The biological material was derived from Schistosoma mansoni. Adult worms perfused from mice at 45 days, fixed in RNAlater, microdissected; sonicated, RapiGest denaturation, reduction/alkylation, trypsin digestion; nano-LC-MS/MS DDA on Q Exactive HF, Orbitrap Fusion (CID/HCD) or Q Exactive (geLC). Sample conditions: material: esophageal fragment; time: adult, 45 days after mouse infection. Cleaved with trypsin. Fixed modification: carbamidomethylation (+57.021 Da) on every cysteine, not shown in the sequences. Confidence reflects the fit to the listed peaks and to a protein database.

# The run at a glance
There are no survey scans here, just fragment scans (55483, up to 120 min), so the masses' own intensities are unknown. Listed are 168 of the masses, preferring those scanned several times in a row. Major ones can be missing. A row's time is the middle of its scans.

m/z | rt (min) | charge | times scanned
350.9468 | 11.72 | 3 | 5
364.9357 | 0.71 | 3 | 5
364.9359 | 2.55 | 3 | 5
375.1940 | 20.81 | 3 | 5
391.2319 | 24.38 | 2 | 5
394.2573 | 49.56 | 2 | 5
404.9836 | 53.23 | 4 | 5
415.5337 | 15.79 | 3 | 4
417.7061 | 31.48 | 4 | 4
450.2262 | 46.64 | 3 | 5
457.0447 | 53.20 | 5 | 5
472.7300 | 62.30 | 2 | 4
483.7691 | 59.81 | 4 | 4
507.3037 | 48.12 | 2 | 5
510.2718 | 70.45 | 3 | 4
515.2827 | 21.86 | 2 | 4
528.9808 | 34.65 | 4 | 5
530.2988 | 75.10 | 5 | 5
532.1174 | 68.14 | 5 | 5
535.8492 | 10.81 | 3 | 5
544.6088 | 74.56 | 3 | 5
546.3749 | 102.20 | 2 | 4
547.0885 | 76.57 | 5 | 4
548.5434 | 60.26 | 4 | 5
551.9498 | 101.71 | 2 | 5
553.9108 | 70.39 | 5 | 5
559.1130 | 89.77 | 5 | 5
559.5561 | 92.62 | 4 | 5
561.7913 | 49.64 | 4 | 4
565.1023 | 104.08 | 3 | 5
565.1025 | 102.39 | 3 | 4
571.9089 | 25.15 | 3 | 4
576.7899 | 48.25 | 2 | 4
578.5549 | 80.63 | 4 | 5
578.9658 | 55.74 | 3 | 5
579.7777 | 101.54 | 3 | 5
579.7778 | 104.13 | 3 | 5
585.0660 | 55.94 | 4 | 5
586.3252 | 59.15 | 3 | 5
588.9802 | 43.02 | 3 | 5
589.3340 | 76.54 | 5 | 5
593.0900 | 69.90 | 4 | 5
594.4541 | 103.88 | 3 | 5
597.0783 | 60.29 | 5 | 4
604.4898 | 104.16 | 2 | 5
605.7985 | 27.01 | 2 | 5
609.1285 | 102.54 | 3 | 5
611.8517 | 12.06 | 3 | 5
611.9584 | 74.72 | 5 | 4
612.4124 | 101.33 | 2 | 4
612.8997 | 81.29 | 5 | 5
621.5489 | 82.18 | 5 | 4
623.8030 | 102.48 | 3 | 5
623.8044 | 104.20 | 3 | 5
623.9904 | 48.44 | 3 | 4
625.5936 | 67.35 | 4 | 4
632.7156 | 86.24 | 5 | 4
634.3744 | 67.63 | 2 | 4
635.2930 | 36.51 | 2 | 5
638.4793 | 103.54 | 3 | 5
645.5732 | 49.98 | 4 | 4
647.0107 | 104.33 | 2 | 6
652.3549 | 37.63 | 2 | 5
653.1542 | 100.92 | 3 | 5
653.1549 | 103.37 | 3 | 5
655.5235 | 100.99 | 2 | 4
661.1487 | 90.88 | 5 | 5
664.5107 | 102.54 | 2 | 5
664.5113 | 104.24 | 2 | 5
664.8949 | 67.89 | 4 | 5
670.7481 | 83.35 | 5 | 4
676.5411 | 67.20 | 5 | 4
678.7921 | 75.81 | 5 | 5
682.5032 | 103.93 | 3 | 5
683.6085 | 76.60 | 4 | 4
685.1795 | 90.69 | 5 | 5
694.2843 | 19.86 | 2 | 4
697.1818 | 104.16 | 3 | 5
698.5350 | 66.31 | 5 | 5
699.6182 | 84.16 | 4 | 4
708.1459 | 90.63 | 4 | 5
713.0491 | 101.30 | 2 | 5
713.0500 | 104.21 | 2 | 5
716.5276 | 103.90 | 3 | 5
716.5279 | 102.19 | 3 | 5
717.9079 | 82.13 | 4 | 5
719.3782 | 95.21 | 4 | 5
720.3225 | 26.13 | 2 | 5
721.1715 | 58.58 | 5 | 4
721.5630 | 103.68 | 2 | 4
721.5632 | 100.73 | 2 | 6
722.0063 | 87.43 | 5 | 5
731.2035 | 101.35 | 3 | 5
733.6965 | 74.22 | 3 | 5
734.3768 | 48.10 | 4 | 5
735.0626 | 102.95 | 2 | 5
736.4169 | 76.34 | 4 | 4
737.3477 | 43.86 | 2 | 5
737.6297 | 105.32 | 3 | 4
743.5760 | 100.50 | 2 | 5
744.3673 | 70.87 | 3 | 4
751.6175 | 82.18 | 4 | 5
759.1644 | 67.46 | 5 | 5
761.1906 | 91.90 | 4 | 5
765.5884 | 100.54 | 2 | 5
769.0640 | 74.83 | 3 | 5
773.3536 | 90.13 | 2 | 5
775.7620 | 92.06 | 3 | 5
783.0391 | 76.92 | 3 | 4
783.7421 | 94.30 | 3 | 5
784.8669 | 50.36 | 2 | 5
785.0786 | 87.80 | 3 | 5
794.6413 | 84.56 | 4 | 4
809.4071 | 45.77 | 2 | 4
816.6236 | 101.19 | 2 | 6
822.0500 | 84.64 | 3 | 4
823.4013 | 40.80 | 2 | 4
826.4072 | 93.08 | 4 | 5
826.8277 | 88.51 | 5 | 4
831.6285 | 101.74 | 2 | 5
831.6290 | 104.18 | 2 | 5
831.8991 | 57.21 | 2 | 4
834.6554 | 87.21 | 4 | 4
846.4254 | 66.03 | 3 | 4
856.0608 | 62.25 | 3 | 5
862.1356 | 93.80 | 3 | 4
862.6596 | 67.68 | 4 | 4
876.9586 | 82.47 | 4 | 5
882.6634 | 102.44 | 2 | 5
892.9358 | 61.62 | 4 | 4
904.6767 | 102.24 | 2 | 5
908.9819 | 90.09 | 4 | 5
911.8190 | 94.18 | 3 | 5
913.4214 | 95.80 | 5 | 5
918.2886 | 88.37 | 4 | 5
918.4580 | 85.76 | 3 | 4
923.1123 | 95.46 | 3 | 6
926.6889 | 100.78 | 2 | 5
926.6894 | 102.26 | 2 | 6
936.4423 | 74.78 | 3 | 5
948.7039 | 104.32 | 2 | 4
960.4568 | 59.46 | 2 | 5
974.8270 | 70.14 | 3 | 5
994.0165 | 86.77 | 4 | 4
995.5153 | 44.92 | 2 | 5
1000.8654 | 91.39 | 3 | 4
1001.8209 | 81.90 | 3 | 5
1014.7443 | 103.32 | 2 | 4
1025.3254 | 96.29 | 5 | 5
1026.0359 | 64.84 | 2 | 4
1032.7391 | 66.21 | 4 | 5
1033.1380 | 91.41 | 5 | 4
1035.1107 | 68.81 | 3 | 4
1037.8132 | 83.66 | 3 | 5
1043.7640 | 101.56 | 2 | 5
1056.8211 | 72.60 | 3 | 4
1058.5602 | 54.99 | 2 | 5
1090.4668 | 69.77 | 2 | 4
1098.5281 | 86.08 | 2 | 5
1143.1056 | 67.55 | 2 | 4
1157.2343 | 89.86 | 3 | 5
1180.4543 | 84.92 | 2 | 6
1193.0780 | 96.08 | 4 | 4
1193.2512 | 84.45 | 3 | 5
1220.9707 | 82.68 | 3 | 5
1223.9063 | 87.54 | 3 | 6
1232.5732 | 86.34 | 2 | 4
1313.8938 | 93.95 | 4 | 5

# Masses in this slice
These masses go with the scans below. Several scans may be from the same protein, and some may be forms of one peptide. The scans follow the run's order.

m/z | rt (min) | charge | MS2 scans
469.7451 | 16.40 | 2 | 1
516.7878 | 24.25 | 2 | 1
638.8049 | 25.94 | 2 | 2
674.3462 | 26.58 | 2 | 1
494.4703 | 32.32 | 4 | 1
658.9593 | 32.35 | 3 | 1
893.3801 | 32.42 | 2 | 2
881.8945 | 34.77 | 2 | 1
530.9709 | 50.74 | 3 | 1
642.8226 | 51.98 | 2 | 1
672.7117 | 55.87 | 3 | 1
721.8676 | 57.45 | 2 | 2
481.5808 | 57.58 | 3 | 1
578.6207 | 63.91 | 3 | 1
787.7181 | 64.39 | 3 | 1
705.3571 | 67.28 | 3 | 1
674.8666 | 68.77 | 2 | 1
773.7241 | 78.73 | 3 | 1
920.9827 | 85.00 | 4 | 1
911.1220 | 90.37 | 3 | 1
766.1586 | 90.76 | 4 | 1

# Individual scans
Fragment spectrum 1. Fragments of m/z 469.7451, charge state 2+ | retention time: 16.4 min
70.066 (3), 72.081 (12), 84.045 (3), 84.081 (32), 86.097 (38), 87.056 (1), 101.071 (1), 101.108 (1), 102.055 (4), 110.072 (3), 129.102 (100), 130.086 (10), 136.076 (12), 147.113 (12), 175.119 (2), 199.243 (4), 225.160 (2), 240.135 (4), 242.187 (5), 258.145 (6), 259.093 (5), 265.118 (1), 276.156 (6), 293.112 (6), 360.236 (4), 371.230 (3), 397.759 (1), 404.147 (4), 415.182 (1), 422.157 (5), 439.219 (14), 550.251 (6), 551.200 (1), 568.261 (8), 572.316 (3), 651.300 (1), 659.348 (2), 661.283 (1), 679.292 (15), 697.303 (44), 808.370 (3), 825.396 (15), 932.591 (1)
Candidate peptides:
  LKEEYEK | 90%
Peak labels: {"y1-H2O": 129.102, "y5": 697.303, "imm L/I": 86.097, "imm K-NH3": 84.081, "y5-H2O": 679.292, "y6": 825.396, "y3": 439.219, "imm Y": 136.076, "y1": 147.113, "y1-NH3": 130.086, "y4": 568.261, "y2": 276.156, "int EY": 293.112, "y2-H2O": 258.145, "y4-H2O": 550.251, "int EEY": 422.157, "int EE": 259.093, "b2": 242.187, "imm E": 102.055, "int EEY-H2O": 404.147, "b3": 371.230, "y6-NH3": 808.370, "imm E-H2O": 84.045, "b2-NH3": 225.160, "int EY-CO": 265.118, "imm K": 101.108, "int EEYE": 551.200}

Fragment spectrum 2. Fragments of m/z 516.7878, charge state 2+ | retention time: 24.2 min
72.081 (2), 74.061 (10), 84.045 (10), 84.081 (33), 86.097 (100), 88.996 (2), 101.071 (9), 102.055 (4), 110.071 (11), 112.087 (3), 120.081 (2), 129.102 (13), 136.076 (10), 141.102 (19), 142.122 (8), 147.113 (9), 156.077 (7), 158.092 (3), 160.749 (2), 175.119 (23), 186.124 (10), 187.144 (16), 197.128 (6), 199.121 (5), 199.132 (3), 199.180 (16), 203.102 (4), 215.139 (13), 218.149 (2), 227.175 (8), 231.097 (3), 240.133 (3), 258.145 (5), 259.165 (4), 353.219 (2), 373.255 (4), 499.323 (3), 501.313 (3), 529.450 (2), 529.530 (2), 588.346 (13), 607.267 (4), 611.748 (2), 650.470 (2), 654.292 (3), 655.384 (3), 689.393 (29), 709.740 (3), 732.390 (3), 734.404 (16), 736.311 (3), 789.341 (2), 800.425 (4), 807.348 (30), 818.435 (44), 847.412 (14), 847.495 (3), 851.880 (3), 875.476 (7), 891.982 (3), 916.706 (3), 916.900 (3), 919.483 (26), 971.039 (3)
Candidate peptides:
  ITETSQVVR | 99%
Source protein: LLGL domain-containing protein (A0A5K4FEJ4)
Peak labels: {"imm L/I": 86.097, "y7": 818.435, "y6": 689.393, "y8": 919.483, "y1": 175.119, "a2": 187.144, "b2": 215.139, "y5": 588.346, "imm E-H2O": 84.045, "imm T": 74.061, "imm Q": 101.071, "b2-H2O": 197.128, "y3": 373.255, "y7-H2O": 800.425, "imm E": 102.055, "int TE-CO": 203.102, "y4": 501.313, "int TE": 231.097, "imm R-NH3": 112.087, "y1-NH3": 158.092, "imm V": 72.081}

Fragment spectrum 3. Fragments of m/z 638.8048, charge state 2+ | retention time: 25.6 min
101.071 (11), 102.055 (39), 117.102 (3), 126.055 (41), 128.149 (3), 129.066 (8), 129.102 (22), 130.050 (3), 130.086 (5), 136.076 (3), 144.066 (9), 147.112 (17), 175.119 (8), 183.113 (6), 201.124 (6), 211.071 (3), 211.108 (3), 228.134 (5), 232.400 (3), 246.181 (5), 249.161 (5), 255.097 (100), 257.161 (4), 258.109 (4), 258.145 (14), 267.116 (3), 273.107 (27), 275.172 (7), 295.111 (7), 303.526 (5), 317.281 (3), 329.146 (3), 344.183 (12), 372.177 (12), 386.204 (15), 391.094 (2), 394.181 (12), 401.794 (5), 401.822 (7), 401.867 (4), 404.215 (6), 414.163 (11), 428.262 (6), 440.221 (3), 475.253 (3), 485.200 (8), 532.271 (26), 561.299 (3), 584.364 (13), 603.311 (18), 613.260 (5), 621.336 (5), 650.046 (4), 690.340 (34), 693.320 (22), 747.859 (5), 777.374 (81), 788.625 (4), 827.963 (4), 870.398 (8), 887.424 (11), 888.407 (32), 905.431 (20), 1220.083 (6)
Candidate peptides:
  (ac)-TEVQSSAGAEQK | 99%
Source protein: Elongin-C (G4VL25)
Peak labels: {"b2-H2O": 255.097, "y8": 777.374, "imm E": 102.055, "y7": 690.340, "y9-NH3": 888.407, "b2": 273.107, "y5": 532.271, "y1-H2O": 129.102, "y9": 905.431, "y6": 603.311, "y1": 147.112, "y3-H2O": 386.204, "y2-NH3": 258.145, "b3": 372.177, "a3": 344.183, "y9-H2O": 887.424, "imm Q": 101.071, "b1": 144.066, "int AG": 129.066, "y2": 275.172, "y3": 404.215, "y1-NH3": 130.086, "int VQ": 228.134, "int EQ": 258.109, "y2-H2O": 257.161, "y4": 475.253, "int AEQ": 329.146}

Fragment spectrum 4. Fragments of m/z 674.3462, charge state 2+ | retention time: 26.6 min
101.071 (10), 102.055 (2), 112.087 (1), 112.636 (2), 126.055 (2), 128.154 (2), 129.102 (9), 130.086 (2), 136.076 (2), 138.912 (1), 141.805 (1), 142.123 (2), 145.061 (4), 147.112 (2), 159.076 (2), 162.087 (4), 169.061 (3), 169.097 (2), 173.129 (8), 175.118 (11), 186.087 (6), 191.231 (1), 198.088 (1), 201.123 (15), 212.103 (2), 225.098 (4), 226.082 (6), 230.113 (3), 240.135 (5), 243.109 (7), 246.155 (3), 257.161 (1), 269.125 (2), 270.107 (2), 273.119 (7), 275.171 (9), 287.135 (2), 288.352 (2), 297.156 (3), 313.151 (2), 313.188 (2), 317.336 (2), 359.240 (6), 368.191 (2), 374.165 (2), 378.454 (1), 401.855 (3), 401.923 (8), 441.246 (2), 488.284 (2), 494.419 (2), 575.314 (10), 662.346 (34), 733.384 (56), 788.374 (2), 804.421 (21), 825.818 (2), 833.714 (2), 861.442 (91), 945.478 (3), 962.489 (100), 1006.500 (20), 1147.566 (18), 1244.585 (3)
Candidate peptides:
  LSGQTGAASSEIAR | 99%
Source protein: LLGL domain-containing protein (A0A5K4FEJ4)
Peak labels: {"y10": 962.489, "y9": 861.442, "y7": 733.384, "y6": 662.346, "y8": 804.421, "y12": 1147.566, "b2": 201.123, "y1": 175.118, "imm Q": 101.071, "y5": 575.314, "a2": 173.129, "int SGQ": 273.119, "y3": 359.240, "int GQ": 186.087, "b3-H2O": 240.135, "int SG": 145.061, "int QT": 230.113, "y2": 246.155, "y4": 488.284, "int QT-H2O": 212.103, "int TG": 159.076, "imm E": 102.055, "int GQT": 287.135, "int GQT-H2O": 269.125, "b4-H2O": 368.191, "int SGQT": 374.165, "imm R-NH3": 112.087}

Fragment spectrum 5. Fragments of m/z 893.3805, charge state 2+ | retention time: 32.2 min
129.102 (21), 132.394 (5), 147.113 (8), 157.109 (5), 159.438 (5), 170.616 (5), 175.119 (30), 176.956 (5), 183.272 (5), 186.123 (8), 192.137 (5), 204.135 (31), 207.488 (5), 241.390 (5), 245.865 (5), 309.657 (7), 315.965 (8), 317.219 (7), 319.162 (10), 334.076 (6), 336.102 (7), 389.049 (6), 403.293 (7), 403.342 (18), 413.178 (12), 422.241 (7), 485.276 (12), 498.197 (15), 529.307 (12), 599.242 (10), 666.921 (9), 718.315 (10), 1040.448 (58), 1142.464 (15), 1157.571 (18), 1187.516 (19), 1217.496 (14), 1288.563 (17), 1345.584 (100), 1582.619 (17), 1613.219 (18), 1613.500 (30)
Candidate peptides: unidentified

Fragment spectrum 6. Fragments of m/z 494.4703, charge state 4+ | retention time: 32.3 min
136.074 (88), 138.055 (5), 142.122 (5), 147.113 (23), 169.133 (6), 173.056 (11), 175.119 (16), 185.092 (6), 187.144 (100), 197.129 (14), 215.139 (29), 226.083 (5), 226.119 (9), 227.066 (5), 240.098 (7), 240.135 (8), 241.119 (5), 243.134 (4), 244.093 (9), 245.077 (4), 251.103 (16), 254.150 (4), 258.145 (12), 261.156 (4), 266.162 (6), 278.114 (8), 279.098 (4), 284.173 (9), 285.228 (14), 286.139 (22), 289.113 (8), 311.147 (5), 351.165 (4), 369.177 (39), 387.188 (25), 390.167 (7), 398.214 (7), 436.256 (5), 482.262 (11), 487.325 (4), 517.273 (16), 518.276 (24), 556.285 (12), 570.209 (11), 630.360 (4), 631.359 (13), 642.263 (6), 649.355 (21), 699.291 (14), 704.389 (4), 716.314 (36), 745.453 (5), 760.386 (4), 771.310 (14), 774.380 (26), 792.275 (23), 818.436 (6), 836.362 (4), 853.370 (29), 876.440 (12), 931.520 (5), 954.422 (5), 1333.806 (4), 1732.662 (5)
Candidate peptides:
  DGLTLEDYNTHCSANHK | 99%
Source protein: 26S proteasome non-ATPase regulatory subunit 14 (SmPOH, O16154)
Peak labels: {"imm Y": 136.074, "b4-H2O": 369.177, "y6": 716.314, "y7": 853.370, "b4": 387.188, "y1": 147.113, "b3": 286.139, "y6-NH3": 699.291, "a3": 258.145, "y5": 556.285, "b2": 173.056, "b5-H2O": 482.262, "y2": 284.173, "y3": 398.214, "y2-H2O": 266.162, "y8": 954.422}

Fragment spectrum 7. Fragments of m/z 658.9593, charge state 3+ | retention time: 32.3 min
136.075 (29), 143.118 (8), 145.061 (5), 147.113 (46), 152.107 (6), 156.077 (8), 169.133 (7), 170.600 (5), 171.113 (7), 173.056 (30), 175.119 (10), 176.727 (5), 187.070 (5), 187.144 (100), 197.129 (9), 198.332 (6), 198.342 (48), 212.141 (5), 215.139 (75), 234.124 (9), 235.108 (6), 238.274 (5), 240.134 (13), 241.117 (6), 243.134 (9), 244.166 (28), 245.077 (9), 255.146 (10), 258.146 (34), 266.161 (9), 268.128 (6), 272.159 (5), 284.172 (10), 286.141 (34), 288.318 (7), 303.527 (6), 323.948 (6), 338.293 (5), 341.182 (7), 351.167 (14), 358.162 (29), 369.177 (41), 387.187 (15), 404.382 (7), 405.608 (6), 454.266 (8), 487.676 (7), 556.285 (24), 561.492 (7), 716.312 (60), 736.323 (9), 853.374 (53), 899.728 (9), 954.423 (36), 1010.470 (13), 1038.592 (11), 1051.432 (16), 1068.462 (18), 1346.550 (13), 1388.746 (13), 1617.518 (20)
The same neutral mass as scan 6, in a different charge state and at about the same time. Shared peaks include that scan's b3, b4, y1, y2, y5, y6, y7 and y8.
Candidate peptides:
  DGLTLEDYNTHCSANHK | 99%
Source protein: 26S proteasome non-ATPase regulatory subunit 14 (SmPOH, O16154)
Peak labels: {"int LT-CO": 187.144, "int LT": 215.139, "y6": 716.312, "y7": 853.374, "y1": 147.113, "b4-H2O": 369.177, "y8": 954.423, "b3": 286.141, "a3": 258.146, "b2": 173.056, "imm Y": 136.075, "int LED": 358.162, "y5": 556.285, "y9": 1068.462, "y9-NH3": 1051.432, "b4": 387.187, "y11": 1346.550, "y2": 284.172, "int LE": 243.134, "y2-H2O": 266.161, "int LT-H2O": 197.129, "int ED": 245.077, "int GL-CO": 143.118, "int GL": 171.113, "b3-H2O": 268.128, "a2": 145.061, "int GLT": 272.159}

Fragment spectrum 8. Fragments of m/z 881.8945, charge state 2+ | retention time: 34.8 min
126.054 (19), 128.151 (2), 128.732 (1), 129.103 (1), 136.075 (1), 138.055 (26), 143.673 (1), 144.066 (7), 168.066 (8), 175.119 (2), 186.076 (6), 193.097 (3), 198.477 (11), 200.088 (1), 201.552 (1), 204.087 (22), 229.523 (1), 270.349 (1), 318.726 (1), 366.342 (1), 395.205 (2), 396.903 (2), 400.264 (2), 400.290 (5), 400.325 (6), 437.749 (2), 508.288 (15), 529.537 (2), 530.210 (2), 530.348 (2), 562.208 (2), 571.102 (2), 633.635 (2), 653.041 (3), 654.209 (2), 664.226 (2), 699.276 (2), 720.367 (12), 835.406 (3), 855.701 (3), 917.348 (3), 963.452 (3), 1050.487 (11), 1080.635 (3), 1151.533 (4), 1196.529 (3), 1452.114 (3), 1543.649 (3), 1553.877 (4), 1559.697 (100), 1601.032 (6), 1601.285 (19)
Candidate peptides: no confident match

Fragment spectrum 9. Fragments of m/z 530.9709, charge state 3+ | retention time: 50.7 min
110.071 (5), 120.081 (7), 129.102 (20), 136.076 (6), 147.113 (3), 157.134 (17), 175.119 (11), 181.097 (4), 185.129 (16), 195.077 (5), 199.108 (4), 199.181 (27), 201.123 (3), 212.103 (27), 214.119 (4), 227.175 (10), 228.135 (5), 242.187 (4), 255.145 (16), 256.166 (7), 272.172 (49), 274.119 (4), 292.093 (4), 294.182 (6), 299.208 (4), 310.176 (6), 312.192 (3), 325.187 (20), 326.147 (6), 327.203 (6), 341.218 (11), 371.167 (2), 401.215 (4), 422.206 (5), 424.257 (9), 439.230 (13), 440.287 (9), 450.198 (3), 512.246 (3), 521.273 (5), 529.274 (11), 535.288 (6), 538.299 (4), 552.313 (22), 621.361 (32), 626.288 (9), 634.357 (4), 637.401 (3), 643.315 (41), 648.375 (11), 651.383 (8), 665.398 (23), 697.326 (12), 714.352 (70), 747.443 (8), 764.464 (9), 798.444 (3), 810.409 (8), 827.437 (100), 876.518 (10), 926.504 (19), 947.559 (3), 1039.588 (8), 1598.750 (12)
Candidate peptides:
  LINPNLVIANQEPR | 99%
Source protein: 26S proteasome non-ATPase regulatory subunit 14 (SmPOH, O16154)
Peak labels: {"y7": 827.437, "y6": 714.352, "y2": 272.172, "y5": 643.315, "int NP": 212.103, "a2": 199.181, "b6": 665.398, "b5": 552.313, "int INP": 325.187, "y8": 926.504, "int IA-CO": 157.134, "int IA": 185.129, "y2-NH3": 255.145, "int INPN": 439.230, "y6-NH3": 697.326, "y1": 175.119, "b6-NH3": 648.375, "y4": 529.274, "b3": 341.218, "b2": 227.175, "int NLVI": 440.287, "int PNLV": 424.257, "y5-NH3": 626.288, "b7": 764.464, "y7-NH3": 810.409, "b7-NH3": 747.443, "y9": 1039.588, "int NLV": 327.203, "int NPN": 326.147, "b5-NH3": 535.288, "int IN": 228.135, "y3": 401.215, "y4-NH3": 512.246, "a6": 637.401}

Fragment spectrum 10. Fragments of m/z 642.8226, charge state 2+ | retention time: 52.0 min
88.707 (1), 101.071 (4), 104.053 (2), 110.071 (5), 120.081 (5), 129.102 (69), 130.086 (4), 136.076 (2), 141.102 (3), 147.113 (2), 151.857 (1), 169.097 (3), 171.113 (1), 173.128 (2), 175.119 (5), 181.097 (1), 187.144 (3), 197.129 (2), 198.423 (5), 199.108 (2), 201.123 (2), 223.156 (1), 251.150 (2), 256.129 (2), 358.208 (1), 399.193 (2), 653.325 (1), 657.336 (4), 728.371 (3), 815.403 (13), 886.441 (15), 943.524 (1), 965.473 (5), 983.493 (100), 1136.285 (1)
Candidate peptides:
  (ac)-MKPASAFTSFR | 99%
Source protein: Dynactin subunit 6 (A0A3Q0KM93)
Peak labels: {"y9": 983.493, "y8": 886.441, "y7": 815.403, "y1": 175.119, "imm F": 120.081, "y5": 657.336, "int PA": 169.097, "y6": 728.371, "int PA-CO": 141.102, "imm M": 104.053, "int PAS": 256.129}

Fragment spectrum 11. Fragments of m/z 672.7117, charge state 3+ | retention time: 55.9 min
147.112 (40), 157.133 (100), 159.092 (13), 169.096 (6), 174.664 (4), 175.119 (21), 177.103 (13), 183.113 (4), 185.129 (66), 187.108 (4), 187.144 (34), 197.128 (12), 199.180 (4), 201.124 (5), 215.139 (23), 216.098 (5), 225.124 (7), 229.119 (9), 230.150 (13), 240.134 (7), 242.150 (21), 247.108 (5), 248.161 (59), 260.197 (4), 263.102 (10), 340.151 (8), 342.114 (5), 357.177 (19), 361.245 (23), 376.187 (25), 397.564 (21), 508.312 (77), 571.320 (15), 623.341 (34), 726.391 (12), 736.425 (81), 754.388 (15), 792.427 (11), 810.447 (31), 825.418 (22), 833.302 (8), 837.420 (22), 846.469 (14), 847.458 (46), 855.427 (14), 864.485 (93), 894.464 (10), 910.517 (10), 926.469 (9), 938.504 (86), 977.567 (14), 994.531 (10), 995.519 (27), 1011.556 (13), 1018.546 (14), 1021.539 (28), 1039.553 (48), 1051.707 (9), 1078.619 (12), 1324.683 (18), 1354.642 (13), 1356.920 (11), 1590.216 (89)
Candidate peptides:
  IATERPAAQTLQLDFLTK | 99%
Source protein: Dynactin subunit 6 (A0A3Q0KM93)
Peak labels: {"a2": 157.133, "y7": 864.485, "b9": 938.504, "y6": 736.425, "y4": 508.312, "b2": 185.129, "y2": 248.161, "b10": 1039.553, "y7-NH3": 847.458, "y1": 147.112, "int TL-CO": 187.144, "y5": 623.341, "b8": 810.447, "b10-H2O": 1021.539, "int LDF": 376.187, "y3": 361.245, "int TL": 215.139, "int LQ": 242.150, "int QLD": 357.177, "b5": 571.320, "y8": 977.567, "y7-H2O": 846.469, "y2-H2O": 230.150, "a10": 1011.556, "int TL-H2O": 197.128, "y9": 1078.619, "int DF": 263.102, "a9": 910.517, "int LD": 229.119, "int PAA": 240.134, "int PA": 169.096, "int LD-CO": 201.124}

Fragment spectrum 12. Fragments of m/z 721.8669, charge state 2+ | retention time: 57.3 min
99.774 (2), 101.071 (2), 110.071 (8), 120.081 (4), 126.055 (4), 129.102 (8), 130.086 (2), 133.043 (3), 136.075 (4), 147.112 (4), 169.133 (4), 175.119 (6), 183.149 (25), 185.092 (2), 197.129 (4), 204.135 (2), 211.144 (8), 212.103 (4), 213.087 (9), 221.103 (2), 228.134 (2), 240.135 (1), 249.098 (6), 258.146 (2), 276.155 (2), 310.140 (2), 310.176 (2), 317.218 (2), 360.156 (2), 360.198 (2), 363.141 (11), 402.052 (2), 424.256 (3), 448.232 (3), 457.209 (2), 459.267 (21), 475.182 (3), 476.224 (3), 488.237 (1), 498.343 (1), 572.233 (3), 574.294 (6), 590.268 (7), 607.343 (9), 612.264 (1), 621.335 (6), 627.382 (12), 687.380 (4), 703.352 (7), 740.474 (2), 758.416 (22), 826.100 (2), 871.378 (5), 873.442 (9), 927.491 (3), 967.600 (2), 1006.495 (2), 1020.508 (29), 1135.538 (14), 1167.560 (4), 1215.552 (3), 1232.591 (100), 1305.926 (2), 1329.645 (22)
Candidate peptides:
  LPPDFDALDVANR | 99%
Source protein: Putative 60s ribosomal protein L23a (G4V6P4)
Peak labels: {"y11": 1232.591, "y9": 1020.508, "a2": 183.149, "y12": 1329.645, "y7": 758.416, "y4": 459.267, "y10": 1135.538, "y8": 873.442, "int PD": 213.087, "b2": 211.144, "y1": 175.119, "y5": 574.294, "imm F": 120.081, "y6": 687.380, "int PPDFD": 572.233, "int PDFD": 475.182, "int PD-CO": 185.092, "int PPD": 310.140, "int PPDF": 457.209, "int PDF": 360.156, "y3": 360.198}

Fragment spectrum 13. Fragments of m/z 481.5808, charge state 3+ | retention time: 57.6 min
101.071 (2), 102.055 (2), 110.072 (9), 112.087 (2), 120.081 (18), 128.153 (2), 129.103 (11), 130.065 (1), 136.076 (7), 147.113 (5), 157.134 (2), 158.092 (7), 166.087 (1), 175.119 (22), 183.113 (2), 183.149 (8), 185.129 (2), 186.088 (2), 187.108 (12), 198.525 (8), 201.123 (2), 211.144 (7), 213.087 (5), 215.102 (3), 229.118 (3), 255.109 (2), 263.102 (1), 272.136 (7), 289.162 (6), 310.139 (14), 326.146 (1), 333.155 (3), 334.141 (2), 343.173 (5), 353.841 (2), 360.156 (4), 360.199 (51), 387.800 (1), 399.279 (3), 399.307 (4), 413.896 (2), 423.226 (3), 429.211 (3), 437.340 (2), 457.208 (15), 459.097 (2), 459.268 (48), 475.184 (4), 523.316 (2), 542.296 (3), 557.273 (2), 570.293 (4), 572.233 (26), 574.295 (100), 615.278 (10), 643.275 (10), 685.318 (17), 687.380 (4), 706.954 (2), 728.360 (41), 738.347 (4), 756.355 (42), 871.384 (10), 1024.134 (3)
Same neutral mass as scan 12, in a different charge state and at about the same time. Shared peaks include that scan's b2, y1, y3, y4, y5 and y6.
Candidate peptides:
  LPPDFDALDVANR | 99%
Source protein: Putative 60s ribosomal protein L23a (G4V6P4)
Peak labels: {"y5": 574.295, "y3": 360.199, "y4": 459.268, "b7": 756.355, "a7": 728.360, "int PPDFD": 572.233, "y1": 175.119, "imm F": 120.081, "b6": 685.318, "int PPDF": 457.208, "int PPD": 310.139, "int DV-CO": 187.108, "int PPDFDA": 643.275, "a2": 183.149, "y2-NH3": 272.136, "b2": 211.144, "y1-NH3": 158.092, "y2": 289.162, "int PD": 213.087, "y3-NH3": 343.173, "int PDFD": 475.184, "b7-H2O": 738.347, "b5": 570.293, "y6": 687.380, "int PDF": 360.156, "int DV": 215.102, "b4": 423.226, "int LD": 229.118, "a5": 542.296, "int FDA": 334.141, "y5-NH3": 557.273, "int LD-CO": 201.123, "int AN": 186.088, "imm R-NH3": 112.087, "int AL": 185.129, "int AL-CO": 157.134, "int DF": 263.102}

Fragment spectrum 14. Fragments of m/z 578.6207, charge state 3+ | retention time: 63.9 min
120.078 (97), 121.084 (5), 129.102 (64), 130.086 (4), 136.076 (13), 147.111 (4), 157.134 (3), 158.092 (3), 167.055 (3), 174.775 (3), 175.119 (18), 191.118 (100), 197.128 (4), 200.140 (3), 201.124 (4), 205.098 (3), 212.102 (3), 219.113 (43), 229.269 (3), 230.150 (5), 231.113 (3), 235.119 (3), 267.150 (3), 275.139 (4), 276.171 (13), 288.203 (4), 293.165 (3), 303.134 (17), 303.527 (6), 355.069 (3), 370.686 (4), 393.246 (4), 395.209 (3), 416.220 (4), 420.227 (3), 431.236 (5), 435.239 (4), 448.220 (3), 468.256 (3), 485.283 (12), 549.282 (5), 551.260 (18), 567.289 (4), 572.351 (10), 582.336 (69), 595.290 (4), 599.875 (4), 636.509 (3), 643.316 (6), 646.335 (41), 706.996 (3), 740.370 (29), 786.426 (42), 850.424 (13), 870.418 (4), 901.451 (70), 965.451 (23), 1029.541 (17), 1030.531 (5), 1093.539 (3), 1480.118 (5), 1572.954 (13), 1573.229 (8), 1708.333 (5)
Candidate peptides:
  AFAGFFKDGFPNLM(ox)R | 99%
Source protein: Cytochrome b-c1 complex subunit 8 (G4VIZ2)
Peak labels: {"a2": 191.118, "y8-CH4SO": 901.451, "y5-CH4SO": 582.336, "b2": 219.113, "y7-CH4SO": 786.426, "y5": 646.335, "y8": 965.451, "y1": 175.119, "y9-CH4SO": 1029.541, "y7": 850.424, "y4-CH4SO": 485.283, "y4": 549.282, "y3": 435.239, "y9": 1093.539, "y1-NH3": 158.092, "int FKDG": 448.220}

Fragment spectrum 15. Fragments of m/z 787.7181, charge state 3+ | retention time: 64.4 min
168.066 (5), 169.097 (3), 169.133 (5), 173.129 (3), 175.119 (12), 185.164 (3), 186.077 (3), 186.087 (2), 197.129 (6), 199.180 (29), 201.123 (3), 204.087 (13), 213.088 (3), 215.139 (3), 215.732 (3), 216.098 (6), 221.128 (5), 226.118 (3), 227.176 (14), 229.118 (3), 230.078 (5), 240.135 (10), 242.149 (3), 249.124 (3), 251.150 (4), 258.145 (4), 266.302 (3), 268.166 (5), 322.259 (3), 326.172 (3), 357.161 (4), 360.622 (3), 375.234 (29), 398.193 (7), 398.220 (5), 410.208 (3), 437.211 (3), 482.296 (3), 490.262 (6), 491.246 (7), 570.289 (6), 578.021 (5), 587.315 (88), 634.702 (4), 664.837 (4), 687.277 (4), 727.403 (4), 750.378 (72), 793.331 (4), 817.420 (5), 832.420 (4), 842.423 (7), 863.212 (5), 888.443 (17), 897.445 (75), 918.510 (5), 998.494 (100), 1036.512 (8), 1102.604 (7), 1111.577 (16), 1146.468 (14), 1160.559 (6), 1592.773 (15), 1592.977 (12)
Candidate peptides:
  ILADKGEDFTCITFYPDLSR | 99%
Source protein: DNA topoisomerase 2 (A0A3Q0KH18)
Peak labels: {"y8": 998.494, "y5": 587.315, "y7": 897.445, "y6": 750.378, "y3": 375.234, "a2": 199.180, "y9": 1111.577, "b2": 227.176, "y1": 175.119, "b8": 842.423, "int IT-H2O": 197.129, "y4": 490.262, "y5-NH3": 570.289, "int FT-CO": 221.128, "b7": 727.403, "int FT": 249.124, "int PD": 213.088, "int DL": 229.118, "int LS-CO": 173.129, "int PDL": 326.172, "int LS": 201.123, "int IT": 215.139}

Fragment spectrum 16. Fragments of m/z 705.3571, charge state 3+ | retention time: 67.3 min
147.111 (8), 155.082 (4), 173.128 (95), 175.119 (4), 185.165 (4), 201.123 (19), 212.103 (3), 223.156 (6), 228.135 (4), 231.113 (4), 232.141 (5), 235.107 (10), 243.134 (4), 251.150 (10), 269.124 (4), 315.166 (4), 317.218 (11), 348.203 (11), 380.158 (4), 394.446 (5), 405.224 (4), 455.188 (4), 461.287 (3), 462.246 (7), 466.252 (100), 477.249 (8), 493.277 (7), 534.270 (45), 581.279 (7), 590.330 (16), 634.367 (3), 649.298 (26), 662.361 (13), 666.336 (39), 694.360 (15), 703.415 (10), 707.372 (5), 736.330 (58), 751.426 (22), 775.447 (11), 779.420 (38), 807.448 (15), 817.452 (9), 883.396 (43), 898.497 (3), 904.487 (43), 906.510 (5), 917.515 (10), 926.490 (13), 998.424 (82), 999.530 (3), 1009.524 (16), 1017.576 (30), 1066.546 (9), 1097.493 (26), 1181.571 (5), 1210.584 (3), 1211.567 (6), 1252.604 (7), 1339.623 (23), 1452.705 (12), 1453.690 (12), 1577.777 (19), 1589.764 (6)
Candidate peptides:
  SLNPLHIEIVDFSDGCGLK | 99%
Source protein: BolA-like protein (A0A5K4F8R5)
Peak labels: {"a2": 173.128, "y9": 998.424, "y7": 736.330, "y5": 534.270, "b8": 904.487, "y8": 883.396, "b9": 1017.576, "y10": 1097.493, "y6": 649.298, "y12": 1339.623, "b2": 201.123, "int PLHIE": 590.330, "b6": 662.361, "y13": 1452.705, "b7": 775.447, "y3": 317.218, "int PLH": 348.203, "int FS": 235.107, "int PLHIEI": 703.415, "int LH": 251.150, "y4": 477.249, "y1": 147.111, "int LHIE": 493.277, "int NPLH": 462.246, "y14": 1589.764, "int LH-CO": 223.156, "b3": 315.166, "int LN": 228.135, "int IE": 243.134, "y11": 1210.584, "int NP": 212.103, "int PLHI": 461.287, "a6": 634.367}

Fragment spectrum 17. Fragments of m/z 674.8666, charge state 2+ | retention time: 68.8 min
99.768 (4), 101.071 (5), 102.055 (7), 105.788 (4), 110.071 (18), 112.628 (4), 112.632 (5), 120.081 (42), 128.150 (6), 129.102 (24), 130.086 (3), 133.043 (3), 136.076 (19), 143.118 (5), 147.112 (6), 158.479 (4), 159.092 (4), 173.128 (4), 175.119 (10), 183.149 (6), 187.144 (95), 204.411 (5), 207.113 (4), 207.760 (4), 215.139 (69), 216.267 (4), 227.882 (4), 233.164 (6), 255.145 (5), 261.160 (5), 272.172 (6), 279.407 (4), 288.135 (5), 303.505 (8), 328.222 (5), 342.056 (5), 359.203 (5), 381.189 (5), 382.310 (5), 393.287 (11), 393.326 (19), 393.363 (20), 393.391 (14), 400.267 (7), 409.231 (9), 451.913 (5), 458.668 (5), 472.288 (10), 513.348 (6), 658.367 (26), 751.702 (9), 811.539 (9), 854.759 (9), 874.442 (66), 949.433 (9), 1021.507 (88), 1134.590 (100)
Candidate peptides:
  TILFSEWISPR | 99%
Source protein: LLGL domain-containing protein (A0A5K4FEJ4)
Peak labels: {"y9": 1134.590, "a2": 187.144, "y8": 1021.507, "b2": 215.139, "y7": 874.442, "imm F": 120.081, "y5": 658.367, "y4": 472.288, "y1": 175.119, "imm E": 102.055, "y2": 272.172, "int LF-CO": 233.164, "y3": 359.203, "y2-NH3": 255.145, "int LF": 261.160, "b3": 328.222, "imm W": 159.092}

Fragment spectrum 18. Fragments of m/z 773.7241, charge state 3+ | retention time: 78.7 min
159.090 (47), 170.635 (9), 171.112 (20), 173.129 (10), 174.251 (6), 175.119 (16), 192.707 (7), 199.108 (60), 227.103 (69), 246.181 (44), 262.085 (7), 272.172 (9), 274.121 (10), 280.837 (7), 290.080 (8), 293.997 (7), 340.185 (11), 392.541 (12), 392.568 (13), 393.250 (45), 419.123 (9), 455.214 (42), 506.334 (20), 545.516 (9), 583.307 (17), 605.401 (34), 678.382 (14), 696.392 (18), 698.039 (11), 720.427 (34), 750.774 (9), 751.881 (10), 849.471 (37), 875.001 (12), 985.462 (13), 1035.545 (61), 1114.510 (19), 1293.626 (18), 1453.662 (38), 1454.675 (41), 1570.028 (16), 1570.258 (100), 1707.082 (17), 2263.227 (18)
Candidate peptides:
  VAPELDKICEEWEDVLFVK | 99%
Source protein: Thioredoxin (Trx-2, Q6B963)
Peak labels: {"y8": 1035.545, "imm W": 159.090, "y3": 393.250, "y2": 246.181, "int PELD": 455.214, "y11 iso1": 1454.675, "y11": 1453.662, "y7": 849.471, "y6": 720.427, "y5": 605.401, "b2": 171.112, "y4": 506.334, "y10": 1293.626, "int PELDKI": 696.392, "int PELDK": 583.307, "int PEL": 340.185, "int CEE": 419.123}

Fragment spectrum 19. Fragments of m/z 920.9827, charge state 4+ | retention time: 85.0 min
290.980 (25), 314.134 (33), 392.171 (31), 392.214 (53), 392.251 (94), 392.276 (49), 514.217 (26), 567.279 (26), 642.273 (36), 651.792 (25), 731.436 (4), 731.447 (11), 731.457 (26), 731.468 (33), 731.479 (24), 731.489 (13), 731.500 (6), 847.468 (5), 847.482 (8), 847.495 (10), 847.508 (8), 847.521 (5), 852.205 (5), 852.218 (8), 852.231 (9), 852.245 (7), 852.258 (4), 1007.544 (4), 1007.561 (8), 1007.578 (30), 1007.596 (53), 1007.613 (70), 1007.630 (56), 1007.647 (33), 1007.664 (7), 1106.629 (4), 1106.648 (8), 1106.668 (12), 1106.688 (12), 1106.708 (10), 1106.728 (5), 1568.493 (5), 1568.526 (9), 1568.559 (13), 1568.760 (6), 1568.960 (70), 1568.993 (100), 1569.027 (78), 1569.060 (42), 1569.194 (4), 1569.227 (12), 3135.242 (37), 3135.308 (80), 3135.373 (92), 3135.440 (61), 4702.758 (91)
Candidate peptides:
  LGADGLAALGQSNAQPTDGPVPDTAEQVYISSLALLK | 60%
Source protein: 26S proteasome non-ATPase regulatory subunit 14 (SmPOH, O16154), if the peptide is right
Peak labels: {"y9": 1007.613, "y7": 731.468, "y10": 1106.688}

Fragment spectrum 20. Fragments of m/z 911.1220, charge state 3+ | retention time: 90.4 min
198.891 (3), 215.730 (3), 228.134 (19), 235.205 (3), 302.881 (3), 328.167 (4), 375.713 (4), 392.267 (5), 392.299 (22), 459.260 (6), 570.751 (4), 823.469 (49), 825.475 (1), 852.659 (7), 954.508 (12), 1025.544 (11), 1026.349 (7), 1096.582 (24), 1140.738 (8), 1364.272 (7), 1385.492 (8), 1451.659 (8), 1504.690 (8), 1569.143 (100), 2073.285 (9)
Candidate peptides:
  LNVDELESAAETYSIAAMPTFIAFK | 60%
Source protein: Thioredoxin (Trx-2, Q6B963), if the peptide is right
Peak labels: {"y7": 823.469, "y10": 1096.582, "b2": 228.134, "y8": 954.508, "y9": 1025.544, "int PTFI": 459.260}

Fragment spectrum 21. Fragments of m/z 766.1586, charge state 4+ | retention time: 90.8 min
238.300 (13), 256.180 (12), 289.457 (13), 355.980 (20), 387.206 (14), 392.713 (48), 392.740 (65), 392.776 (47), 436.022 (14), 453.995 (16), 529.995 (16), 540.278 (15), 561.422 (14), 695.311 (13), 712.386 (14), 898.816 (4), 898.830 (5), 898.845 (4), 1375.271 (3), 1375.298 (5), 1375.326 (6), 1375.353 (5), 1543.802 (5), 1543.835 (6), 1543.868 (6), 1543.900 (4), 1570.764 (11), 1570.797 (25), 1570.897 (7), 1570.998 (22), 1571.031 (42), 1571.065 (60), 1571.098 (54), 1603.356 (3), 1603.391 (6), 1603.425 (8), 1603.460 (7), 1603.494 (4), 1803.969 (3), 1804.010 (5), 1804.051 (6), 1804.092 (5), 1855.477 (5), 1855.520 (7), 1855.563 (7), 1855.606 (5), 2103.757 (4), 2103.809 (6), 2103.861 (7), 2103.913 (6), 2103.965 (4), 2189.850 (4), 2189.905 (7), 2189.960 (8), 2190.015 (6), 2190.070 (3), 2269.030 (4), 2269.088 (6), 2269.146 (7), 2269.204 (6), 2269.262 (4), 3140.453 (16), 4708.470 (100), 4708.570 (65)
Candidate peptides: no reliable match

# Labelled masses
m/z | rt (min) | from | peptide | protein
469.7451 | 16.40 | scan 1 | LKEEYEK | -
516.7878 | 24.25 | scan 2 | ITETSQVVR | LLGL domain-containing protein (A0A5K4FEJ4)
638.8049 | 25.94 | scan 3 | (ac)-TEVQSSAGAEQK | Elongin-C (G4VL25)
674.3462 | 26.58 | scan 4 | LSGQTGAASSEIAR | LLGL domain-containing protein (A0A5K4FEJ4)
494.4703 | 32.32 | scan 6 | DGLTLEDYNTHCSANHK | SmPOH
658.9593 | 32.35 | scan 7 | DGLTLEDYNTHCSANHK | SmPOH
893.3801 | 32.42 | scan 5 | unknown | -
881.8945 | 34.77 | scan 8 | unknown | -
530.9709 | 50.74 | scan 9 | LINPNLVIANQEPR | SmPOH
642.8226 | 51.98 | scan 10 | (ac)-MKPASAFTSFR | Dynactin subunit 6 (A0A3Q0KM93)
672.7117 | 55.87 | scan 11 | IATERPAAQTLQLDFLTK | Dynactin subunit 6 (A0A3Q0KM93)
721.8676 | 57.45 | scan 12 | LPPDFDALDVANR | Putative 60s ribosomal protein L23a (G4V6P4)
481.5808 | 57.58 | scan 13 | LPPDFDALDVANR | Putative 60s ribosomal protein L23a (G4V6P4)
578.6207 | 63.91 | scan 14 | AFAGFFKDGFPNLM(ox)R | Cytochrome b-c1 complex subunit 8 (G4VIZ2)
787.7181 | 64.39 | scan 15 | ILADKGEDFTCITFYPDLSR | DNA topoisomerase 2 (A0A3Q0KH18)
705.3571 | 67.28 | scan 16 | SLNPLHIEIVDFSDGCGLK | BolA-like protein (A0A5K4F8R5)
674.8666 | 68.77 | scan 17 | TILFSEWISPR | LLGL domain-containing protein (A0A5K4FEJ4)
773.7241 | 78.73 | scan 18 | VAPELDKICEEWEDVLFVK | Trx-2
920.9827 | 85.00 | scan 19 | LGADGLAALGQSNAQPTDGPVPDTAEQVYISSLALLK (uncertain) | SmPOH, if the peptide is right
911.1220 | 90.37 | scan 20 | LNVDELESAAETYSIAAMPTFIAFK (uncertain) | Trx-2, if the peptide is right
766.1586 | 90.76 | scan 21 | unknown | -

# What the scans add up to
- Scans 2, 4 and 17: 3 peptides of LLGL domain-containing protein (A0A5K4FEJ4). These scans cover residues 880-890, 1105-1113 and 1263-1276 of its 1327 residues.
- Scans 6, 7 and 9: 2 peptides of 26S proteasome non-ATPase regulatory subunit 14 (SmPOH, O16154). These scans cover residues 165-178 and 230-246 of its 313 residues. Scan 19 may belong here too.
- Scans 10 and 11: 2 peptides of Dynactin subunit 6 (A0A3Q0KM93). These scans cover residues 1-11 and 146-163 of its 186 residues.